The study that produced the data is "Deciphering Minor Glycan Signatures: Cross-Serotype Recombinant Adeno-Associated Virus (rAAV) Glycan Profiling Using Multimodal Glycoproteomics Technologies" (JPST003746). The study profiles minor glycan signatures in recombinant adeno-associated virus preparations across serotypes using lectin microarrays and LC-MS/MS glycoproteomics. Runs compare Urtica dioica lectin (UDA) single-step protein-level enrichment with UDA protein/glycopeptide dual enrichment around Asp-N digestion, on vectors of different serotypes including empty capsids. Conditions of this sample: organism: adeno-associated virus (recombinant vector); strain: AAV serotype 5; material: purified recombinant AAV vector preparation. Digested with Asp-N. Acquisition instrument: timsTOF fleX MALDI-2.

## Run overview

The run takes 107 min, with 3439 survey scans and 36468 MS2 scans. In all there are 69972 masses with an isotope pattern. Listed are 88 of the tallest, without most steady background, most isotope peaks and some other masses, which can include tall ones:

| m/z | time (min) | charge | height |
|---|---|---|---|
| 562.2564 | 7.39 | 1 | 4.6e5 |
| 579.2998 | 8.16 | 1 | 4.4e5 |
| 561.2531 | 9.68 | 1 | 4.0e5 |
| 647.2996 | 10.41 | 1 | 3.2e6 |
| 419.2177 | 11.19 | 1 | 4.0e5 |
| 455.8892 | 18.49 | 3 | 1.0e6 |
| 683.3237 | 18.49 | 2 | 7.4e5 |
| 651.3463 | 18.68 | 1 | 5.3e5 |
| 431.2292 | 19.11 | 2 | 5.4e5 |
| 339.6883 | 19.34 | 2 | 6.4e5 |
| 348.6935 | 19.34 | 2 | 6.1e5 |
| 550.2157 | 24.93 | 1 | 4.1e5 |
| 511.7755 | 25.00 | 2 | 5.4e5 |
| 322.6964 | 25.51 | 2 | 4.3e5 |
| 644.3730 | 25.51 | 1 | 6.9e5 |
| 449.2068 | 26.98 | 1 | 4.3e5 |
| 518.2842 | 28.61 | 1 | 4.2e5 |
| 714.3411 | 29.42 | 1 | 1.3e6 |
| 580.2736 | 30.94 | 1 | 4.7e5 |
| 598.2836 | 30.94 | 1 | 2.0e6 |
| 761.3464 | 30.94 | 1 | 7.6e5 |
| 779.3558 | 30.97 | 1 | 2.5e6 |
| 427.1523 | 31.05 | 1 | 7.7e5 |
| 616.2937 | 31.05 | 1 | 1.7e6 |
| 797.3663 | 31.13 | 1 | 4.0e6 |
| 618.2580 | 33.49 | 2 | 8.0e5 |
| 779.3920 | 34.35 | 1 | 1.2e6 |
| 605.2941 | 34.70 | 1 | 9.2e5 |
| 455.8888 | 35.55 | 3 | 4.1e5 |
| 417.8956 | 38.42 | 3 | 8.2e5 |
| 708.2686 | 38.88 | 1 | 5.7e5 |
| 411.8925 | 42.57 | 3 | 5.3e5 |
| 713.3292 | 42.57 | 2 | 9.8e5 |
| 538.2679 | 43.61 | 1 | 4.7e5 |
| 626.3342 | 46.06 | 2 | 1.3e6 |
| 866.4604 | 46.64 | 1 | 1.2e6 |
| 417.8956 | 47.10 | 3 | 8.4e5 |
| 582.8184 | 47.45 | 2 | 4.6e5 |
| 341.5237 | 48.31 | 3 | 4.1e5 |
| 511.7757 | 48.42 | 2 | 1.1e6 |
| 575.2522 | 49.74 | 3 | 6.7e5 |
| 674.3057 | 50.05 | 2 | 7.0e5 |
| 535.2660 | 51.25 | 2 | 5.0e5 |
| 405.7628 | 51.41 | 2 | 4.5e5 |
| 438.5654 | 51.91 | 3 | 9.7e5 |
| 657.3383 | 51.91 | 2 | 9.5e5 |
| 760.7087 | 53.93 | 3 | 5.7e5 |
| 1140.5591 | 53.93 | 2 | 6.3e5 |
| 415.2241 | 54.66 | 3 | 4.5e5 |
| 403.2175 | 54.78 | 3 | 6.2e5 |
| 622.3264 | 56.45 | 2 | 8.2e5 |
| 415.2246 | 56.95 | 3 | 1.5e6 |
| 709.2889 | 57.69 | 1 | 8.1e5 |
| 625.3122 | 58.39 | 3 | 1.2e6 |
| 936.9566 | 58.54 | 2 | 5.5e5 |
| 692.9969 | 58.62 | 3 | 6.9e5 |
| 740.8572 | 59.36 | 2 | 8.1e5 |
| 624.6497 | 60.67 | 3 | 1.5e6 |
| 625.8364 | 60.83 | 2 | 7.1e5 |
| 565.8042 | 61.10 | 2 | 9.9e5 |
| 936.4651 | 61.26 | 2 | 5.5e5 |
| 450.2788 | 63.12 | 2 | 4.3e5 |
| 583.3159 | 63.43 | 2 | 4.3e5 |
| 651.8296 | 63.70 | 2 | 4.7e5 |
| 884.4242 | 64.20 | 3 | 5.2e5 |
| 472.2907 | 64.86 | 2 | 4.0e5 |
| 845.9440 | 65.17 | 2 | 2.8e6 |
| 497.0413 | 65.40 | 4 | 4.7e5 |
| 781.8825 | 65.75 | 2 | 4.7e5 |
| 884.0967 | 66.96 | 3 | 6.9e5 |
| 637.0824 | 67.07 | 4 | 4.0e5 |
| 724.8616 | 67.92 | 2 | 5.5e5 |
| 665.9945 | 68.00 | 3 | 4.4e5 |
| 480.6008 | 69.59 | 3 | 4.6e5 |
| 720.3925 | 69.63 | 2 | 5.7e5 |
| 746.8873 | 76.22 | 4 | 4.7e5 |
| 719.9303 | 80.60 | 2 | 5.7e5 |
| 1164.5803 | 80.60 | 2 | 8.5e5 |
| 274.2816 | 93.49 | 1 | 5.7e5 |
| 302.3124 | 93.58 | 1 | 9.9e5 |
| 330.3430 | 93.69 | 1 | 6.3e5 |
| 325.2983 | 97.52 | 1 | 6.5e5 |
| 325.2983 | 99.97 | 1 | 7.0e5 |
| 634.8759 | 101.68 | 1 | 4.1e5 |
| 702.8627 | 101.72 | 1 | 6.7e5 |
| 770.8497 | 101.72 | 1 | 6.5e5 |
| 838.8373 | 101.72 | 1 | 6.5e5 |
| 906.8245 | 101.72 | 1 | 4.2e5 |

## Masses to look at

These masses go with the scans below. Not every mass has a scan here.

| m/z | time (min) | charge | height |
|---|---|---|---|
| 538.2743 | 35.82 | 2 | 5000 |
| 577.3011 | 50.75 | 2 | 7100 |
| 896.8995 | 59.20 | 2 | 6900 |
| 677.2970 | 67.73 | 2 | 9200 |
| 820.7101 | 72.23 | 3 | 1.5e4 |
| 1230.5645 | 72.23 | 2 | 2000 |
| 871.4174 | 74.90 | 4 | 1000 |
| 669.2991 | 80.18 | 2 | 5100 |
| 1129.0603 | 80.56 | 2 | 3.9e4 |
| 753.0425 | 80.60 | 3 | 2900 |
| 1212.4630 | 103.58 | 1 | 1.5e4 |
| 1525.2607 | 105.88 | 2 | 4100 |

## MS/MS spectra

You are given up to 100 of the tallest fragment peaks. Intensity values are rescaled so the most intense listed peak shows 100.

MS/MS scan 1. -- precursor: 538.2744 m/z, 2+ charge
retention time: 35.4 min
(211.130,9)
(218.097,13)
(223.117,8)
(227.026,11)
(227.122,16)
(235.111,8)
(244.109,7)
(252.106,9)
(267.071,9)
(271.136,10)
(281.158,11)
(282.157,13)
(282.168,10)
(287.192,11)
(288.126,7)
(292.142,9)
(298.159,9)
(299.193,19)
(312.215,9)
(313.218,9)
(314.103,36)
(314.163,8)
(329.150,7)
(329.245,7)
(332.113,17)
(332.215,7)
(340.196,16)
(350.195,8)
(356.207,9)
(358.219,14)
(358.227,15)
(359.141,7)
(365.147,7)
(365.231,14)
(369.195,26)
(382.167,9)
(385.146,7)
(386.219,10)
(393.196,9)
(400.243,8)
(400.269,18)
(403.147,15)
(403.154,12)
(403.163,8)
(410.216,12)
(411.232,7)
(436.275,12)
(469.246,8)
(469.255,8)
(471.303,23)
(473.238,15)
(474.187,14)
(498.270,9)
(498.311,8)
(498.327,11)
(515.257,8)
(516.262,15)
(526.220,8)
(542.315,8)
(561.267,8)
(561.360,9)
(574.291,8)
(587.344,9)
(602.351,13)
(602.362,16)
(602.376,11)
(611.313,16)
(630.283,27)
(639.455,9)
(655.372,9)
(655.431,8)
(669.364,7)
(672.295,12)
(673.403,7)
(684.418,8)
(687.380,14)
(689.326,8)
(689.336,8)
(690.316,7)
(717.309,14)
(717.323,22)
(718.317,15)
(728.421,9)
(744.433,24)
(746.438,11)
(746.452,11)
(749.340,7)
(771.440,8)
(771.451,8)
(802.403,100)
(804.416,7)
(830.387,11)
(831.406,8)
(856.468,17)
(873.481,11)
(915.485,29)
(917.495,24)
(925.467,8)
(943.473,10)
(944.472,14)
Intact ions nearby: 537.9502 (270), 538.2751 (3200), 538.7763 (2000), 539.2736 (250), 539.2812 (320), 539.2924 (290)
Plausible peptides:
1. DETGAKVERA (0.90)
Peak annotations:
602.362: y5
673.403: y6
403.147: b4
474.187: b5
830.387: b8
943.473: y9-NH3

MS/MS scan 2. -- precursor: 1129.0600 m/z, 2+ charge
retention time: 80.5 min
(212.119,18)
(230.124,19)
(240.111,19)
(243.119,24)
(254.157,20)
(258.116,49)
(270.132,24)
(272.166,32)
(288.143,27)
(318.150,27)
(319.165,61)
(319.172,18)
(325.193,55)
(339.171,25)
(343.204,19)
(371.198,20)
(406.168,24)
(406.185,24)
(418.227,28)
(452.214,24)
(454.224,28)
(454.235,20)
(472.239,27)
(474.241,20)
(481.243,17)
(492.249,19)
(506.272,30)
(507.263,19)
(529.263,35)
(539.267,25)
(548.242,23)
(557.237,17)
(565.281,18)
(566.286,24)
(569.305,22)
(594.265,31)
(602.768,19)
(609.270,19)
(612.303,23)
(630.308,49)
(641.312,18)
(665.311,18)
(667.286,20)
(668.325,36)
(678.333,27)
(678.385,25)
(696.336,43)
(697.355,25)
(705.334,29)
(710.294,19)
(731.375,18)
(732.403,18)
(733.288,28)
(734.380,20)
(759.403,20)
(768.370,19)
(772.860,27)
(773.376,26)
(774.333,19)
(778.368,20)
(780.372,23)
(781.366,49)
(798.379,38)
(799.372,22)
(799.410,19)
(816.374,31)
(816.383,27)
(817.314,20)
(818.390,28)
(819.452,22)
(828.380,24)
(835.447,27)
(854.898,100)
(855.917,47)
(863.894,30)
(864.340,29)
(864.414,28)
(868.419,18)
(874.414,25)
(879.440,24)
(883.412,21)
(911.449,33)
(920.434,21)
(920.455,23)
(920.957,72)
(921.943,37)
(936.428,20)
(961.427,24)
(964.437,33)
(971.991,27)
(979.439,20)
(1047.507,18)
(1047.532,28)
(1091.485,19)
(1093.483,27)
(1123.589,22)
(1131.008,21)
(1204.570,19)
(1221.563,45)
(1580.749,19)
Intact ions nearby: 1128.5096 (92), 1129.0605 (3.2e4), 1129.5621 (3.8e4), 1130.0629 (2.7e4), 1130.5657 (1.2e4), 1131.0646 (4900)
Plausible peptides:
1. EAGITGTWYNQLGSTFIVTAGA (0.99)
Peak annotations:
319.165: y4
418.227: y5
678.385: y7
371.198: b4
472.239: b5
529.263: b6
630.308: b7
816.383: b8
979.439: b9
1093.483: b10
1221.563: b11
454.224: b5-H2O
612.303: b7-H2O
798.379: b8-H2O
961.427: b9-H2O

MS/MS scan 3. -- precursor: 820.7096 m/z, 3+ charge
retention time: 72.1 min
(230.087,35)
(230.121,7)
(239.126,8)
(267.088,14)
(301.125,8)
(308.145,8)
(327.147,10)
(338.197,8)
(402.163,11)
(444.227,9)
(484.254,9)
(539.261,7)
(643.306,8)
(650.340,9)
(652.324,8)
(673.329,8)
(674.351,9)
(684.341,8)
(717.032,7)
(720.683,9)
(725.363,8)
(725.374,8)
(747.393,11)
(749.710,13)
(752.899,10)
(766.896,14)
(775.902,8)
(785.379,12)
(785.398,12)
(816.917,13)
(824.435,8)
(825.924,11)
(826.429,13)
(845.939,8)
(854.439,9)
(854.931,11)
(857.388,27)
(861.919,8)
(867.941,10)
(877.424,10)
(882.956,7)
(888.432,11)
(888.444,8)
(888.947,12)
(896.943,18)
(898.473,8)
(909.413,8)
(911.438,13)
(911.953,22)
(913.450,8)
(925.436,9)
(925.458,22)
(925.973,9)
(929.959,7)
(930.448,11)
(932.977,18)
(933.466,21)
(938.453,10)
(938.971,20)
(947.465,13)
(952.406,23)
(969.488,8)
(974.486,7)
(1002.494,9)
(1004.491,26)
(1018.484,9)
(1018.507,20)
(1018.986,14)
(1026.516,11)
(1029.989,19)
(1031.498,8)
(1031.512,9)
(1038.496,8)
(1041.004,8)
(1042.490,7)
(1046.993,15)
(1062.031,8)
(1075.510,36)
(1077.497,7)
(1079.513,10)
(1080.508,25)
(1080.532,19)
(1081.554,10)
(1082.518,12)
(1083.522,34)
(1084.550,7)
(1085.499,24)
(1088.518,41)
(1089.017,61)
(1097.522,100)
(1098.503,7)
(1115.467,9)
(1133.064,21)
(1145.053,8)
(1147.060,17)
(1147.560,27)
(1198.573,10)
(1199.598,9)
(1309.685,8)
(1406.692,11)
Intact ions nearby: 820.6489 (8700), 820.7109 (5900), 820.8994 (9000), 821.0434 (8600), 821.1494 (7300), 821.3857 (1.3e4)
Plausible peptides:
1. DGGATNQGRVEIFYRGQWGTVC[+45.9877] (0.90)
Peak annotations:
267.088: y2
952.406: y8
1115.467: y9
1029.989: y17++
1080.508: y18++
402.163: b5
857.388: b9
1085.499: b11
1198.573: b12
673.329: b13++
925.458: b17++
1018.484: b18++
1046.993: b19++
1097.522: b20++
1147.060: b21++
938.453: b10-H2O
1038.496: b19-NH3++
1088.518: b20-H2O++
1089.017: b20-NH3++
444.227: internal WGTV
1018.986: b18++ 13C
1147.560: b21++ 13C

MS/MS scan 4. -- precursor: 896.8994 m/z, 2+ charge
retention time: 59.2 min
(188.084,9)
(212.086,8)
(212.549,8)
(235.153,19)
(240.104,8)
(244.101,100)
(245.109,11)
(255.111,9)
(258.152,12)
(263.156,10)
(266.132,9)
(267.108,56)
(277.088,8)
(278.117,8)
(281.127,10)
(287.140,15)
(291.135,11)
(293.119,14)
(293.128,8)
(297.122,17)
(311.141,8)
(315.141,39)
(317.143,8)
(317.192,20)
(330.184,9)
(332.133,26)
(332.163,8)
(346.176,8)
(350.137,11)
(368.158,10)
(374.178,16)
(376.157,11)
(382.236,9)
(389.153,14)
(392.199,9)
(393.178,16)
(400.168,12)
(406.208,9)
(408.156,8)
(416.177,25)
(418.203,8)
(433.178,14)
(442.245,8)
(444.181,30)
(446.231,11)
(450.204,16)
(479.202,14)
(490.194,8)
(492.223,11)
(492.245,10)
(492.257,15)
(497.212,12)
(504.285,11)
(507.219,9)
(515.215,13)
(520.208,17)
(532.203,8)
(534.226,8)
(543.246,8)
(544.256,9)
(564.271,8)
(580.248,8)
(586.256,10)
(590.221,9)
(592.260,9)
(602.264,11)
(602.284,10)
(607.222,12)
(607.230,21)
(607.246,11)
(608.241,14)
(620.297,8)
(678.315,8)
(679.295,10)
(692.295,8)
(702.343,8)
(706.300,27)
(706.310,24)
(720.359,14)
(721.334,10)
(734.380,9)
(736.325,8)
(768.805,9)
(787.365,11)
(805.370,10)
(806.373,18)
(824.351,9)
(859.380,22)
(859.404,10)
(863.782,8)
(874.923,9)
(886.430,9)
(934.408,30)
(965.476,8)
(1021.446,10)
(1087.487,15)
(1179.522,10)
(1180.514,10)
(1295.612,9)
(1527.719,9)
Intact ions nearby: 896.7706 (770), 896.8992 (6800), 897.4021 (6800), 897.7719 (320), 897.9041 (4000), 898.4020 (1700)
Plausible peptides:
1. DAGAEYVVESTGVFTTM[Oxidation] (0.99)
Peak annotations:
515.215: y4
859.380: y8
1087.487: y10
607.230: b6
706.300: b7
805.370: b8
934.408: b9
1021.446: b10
1179.522: b12
350.137: y3-H2O
497.212: y4-H2O
297.122: b4-H2O
787.365: b8-H2O

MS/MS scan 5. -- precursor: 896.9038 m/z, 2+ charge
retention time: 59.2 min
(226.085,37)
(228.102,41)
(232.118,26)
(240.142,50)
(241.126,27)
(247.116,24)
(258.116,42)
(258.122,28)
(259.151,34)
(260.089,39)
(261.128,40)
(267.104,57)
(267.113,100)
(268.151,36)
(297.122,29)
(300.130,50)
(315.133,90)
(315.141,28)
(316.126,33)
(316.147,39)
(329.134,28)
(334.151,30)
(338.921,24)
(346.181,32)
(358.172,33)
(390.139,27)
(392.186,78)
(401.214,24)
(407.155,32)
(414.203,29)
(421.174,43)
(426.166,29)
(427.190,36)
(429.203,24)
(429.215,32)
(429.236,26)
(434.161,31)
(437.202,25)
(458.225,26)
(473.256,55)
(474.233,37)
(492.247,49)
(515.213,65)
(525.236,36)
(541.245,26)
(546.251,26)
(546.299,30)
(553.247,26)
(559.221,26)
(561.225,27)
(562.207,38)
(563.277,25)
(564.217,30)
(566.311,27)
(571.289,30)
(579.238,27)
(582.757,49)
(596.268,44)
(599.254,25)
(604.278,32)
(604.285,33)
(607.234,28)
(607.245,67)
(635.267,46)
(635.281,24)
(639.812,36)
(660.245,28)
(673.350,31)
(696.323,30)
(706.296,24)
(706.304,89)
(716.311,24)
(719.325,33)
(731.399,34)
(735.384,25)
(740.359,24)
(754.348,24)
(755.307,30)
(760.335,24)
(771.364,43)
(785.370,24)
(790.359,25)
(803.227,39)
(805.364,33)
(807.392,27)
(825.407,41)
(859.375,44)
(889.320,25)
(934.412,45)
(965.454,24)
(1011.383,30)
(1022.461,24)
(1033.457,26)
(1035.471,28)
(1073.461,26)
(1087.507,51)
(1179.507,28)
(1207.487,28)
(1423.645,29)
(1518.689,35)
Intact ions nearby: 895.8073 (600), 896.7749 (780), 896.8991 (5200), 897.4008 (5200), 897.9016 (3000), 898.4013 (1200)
Same precursor as scan 4 and at about the same time. Shared peaks include that scan's b6, b7, b8, b9, b12, y4, y8 and y10.
Plausible peptides:
1. DAGAEYVVESTGVFTTM[Oxidation] (0.99)
Peak annotations:
267.104: y2
515.213: y4
859.375: y8
1087.507: y10
315.133: b4
607.234: b6
706.304: b7
805.364: b8
934.412: b9
1179.507: b12
596.268: y5-H2O
754.348: y7-H2O
226.085: b3-H2O
297.122: b4-H2O
426.166: b5-H2O
579.238: a6

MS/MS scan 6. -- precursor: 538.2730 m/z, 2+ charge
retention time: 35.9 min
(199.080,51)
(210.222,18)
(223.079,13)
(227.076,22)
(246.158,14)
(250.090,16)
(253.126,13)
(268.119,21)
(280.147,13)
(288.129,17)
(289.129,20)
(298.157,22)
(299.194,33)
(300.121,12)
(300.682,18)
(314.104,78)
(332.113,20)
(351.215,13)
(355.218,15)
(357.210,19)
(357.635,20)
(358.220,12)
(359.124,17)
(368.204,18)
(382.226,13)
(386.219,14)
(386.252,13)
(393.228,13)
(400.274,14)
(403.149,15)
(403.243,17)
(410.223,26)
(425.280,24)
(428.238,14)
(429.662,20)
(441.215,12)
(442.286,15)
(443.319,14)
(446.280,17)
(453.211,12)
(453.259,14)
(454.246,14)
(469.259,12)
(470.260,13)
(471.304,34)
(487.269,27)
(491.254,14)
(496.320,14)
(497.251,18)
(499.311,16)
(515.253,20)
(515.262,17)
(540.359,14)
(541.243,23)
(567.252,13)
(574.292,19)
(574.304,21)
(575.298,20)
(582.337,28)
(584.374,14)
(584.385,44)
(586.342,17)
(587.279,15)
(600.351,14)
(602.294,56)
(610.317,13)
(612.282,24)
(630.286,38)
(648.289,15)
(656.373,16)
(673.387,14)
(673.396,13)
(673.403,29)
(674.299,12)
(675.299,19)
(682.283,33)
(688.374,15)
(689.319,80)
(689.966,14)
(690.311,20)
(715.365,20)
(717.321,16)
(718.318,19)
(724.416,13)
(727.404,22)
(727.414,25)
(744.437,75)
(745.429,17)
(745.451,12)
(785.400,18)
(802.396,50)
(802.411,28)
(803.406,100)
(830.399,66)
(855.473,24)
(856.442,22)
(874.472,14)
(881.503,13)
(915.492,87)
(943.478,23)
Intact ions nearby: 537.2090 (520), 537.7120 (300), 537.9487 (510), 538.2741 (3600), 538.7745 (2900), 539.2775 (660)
The same precursor as scan 1 and at about the same time. Shared peaks include that scan's b4, b8 and y6.
Plausible peptides:
1. DETGAKVERA (0.55)
2. something else (0.45)
Peak annotations:
246.158: y2
673.396: y6
403.149: b4
830.399: b8
656.373: y6-NH3
943.478: y9-NH3
802.396: a8

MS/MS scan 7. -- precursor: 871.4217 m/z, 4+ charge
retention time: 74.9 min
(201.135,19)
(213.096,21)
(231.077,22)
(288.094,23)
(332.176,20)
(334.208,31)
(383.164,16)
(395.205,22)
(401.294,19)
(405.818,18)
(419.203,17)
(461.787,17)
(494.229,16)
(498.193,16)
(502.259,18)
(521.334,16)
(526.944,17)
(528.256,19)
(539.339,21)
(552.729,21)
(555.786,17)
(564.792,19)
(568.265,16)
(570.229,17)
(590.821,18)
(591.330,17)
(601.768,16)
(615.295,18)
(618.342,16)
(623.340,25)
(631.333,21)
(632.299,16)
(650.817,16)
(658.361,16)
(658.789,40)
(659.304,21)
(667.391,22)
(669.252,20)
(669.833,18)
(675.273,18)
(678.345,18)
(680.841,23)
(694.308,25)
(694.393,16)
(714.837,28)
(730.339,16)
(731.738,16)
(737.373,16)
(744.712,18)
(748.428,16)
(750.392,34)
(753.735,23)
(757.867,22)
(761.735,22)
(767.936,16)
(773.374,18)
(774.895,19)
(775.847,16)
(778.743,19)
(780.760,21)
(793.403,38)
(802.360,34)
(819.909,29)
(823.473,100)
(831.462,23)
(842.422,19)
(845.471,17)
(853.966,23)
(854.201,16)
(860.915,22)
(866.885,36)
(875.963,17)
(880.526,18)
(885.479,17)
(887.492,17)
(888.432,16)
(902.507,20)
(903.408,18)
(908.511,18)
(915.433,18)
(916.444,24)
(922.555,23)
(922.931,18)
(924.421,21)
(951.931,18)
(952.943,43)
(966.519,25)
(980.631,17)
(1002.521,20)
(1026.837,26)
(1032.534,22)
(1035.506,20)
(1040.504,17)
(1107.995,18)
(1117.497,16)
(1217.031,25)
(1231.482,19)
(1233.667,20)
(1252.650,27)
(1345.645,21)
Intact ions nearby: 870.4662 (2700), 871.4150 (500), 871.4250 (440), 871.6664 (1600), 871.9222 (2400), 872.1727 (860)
Plausible peptides:
1. DDGTPTSKTFEHVTSEIGAEEAEEVGVEHLLR (0.90)
Peak annotations:
401.294: y3
667.391: y5
823.473: y7
922.555: y8
590.821: y10++
875.963: y16++
802.360: b8
903.408: b9
658.789: b12++
866.885: b16++
951.931: b18++
1233.667: y11-H2O
1107.995: b21-NH3++

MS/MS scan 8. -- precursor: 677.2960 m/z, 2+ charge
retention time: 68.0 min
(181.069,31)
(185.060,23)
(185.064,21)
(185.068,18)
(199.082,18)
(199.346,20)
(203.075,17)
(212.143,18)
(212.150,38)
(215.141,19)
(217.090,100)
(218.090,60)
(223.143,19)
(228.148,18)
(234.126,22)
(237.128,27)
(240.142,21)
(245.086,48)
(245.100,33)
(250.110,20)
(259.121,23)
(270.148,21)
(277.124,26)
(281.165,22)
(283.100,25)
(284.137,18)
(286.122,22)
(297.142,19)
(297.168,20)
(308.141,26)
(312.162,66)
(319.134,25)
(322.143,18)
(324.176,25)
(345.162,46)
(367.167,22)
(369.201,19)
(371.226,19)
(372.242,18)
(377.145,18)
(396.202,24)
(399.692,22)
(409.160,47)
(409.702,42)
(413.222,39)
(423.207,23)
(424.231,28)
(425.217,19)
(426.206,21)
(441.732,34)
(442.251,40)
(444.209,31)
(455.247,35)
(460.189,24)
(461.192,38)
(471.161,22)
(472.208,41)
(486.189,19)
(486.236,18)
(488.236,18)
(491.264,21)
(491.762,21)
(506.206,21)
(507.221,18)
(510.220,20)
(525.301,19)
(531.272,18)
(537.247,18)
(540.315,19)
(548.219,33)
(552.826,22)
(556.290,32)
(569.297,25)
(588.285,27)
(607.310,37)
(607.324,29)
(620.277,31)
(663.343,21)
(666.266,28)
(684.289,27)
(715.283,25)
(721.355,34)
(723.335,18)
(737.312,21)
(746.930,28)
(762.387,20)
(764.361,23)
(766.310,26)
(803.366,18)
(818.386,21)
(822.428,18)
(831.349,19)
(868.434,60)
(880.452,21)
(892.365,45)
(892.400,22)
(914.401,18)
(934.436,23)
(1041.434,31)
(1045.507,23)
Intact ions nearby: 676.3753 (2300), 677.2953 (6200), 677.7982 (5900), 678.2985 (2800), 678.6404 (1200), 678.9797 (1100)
Plausible peptides:
1. DEINFM[Oxidation]KM[Oxidation]FF (0.90)
Peak annotations:
460.189: y3
588.285: y4
472.208: b4
766.310: b6
1041.434: b8
818.386: y6-CH4SO
444.209: a4

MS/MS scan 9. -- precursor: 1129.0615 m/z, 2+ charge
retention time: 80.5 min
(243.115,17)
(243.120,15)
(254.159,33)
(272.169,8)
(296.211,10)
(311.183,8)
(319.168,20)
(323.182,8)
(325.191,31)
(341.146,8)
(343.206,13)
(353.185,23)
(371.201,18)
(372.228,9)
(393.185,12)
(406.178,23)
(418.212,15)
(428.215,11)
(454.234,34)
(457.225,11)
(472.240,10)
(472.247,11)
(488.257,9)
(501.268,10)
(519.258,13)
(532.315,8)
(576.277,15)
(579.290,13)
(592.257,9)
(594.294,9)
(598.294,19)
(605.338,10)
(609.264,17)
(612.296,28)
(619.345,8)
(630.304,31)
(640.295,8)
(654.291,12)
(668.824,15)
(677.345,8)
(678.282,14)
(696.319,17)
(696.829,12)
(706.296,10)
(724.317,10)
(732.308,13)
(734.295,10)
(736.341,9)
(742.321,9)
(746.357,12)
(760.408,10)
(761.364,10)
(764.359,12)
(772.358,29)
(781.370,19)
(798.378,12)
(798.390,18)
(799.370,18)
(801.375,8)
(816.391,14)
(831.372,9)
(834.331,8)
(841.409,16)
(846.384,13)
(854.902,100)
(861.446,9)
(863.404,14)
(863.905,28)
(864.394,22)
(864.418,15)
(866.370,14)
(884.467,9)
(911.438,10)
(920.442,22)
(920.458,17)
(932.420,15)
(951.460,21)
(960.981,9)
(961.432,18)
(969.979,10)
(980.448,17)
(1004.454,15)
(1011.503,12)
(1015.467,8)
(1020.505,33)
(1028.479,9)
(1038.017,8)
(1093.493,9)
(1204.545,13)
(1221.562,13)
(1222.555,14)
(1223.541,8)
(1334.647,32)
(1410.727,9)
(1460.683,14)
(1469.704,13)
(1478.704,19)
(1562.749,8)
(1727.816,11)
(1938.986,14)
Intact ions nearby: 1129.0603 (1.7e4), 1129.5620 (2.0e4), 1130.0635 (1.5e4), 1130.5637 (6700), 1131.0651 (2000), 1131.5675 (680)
The same precursor as scan 2 and at about the same time. The peaks in common include scan 2's b5, b7, b8, b10 and b11.
Plausible peptides:
1. EAGITGTWYNQLGSTFIVTAGA (0.90)
Peak annotations:
472.240: b5
630.304: b7
816.391: b8
1093.493: b10
1221.562: b11
1334.647: b12
1478.704: b14
1938.986: b18
353.185: b4-H2O
454.234: b5-H2O
612.296: b7-H2O
798.378: b8-H2O
961.432: b9-H2O
1204.545: b11-NH3
1460.683: b14-H2O
1222.555: b11 13C

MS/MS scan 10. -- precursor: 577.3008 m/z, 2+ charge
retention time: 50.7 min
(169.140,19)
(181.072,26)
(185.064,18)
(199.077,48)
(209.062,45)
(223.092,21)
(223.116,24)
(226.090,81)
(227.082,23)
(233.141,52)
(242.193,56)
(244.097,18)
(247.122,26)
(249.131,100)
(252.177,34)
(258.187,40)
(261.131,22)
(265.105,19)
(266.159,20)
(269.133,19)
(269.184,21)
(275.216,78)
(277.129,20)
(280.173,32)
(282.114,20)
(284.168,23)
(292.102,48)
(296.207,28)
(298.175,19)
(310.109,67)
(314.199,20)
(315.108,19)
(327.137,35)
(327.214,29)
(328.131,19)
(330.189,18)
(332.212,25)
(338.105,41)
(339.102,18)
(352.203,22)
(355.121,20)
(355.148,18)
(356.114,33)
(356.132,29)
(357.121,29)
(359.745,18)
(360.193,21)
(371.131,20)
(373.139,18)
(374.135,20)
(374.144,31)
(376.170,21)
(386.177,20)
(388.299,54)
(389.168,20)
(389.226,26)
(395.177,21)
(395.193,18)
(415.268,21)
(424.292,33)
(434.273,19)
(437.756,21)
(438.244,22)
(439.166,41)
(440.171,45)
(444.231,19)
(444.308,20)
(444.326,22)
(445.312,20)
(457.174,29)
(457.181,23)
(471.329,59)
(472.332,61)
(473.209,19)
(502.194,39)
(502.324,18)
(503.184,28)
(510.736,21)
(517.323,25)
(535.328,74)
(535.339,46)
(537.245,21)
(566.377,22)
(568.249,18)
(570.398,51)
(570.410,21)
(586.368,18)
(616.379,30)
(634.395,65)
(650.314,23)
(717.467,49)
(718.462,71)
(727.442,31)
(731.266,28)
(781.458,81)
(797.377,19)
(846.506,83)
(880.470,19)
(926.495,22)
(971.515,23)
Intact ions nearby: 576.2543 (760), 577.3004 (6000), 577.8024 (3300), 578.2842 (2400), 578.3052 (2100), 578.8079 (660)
Plausible peptides:
1. ENEFVM[Oxidation]LKK (0.60)
2. something else (0.40)
Peak annotations:
388.299: y3
535.328: y4
634.395: y5
781.458: y6
244.097: b2
373.139: b3
258.187: y2-NH3
471.329: y4-CH4SO
517.323: y4-H2O
570.398: y5-CH4SO
717.467: y6-CH4SO
355.121: b3-H2O
356.114: b3-NH3
502.194: b4-H2O
503.184: b4-NH3

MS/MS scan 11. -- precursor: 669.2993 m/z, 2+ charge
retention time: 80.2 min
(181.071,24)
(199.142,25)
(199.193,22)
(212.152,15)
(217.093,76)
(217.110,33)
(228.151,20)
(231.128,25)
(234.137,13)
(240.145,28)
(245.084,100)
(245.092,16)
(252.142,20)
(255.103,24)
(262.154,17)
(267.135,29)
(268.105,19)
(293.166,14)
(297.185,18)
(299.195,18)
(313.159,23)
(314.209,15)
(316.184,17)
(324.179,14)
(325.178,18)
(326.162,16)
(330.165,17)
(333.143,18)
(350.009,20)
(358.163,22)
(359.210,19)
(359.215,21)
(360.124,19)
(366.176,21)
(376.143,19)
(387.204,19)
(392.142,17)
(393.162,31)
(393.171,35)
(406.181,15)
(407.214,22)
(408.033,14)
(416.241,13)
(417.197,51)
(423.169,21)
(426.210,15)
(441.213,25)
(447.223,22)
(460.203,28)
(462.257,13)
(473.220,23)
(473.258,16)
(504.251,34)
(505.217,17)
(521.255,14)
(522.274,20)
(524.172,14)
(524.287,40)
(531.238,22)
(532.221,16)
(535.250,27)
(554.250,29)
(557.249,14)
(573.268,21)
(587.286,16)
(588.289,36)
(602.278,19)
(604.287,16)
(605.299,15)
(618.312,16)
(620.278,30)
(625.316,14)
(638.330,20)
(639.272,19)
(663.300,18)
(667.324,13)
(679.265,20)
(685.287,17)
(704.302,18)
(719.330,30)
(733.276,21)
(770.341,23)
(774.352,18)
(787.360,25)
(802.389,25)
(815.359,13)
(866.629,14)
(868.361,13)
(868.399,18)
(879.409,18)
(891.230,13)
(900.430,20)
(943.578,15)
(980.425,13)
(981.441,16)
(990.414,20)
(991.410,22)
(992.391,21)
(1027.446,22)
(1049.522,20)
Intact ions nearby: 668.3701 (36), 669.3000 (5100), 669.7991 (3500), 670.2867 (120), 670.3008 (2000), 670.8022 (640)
Plausible peptides:
1. DEINFMKM[Oxidation]FF (0.80)
2. DEINFM[Oxidation]KMFF (0.10)
The site of the modification is ambiguous.
Peak annotations for the leading candidate:
313.159: y2
588.289: y4
719.330: y5
358.163: b3
524.287: y4-CH4SO
330.165: a3

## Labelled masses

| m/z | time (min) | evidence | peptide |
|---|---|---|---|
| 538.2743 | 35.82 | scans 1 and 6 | DETGAKVERA |
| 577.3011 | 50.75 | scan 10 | ENEFVM[Oxidation]LKK (uncertain) |
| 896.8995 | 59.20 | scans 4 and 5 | DAGAEYVVESTGVFTTM[Oxidation] |
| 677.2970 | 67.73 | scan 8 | DEINFM[Oxidation]KM[Oxidation]FF |
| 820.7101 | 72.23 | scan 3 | DGGATNQGRVEIFYRGQWGTVC[+45.9877] |
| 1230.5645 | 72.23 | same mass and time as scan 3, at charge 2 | DGGATNQGRVEIFYRGQWGTVC[+45.9877] |
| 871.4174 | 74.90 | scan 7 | DDGTPTSKTFEHVTSEIGAEEAEEVGVEHLLR |
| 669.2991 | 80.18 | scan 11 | DEINFMKM[Oxidation]FF (site uncertain) |
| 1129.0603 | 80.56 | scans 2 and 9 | EAGITGTWYNQLGSTFIVTAGA |
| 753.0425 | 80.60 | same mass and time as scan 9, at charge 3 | EAGITGTWYNQLGSTFIVTAGA |
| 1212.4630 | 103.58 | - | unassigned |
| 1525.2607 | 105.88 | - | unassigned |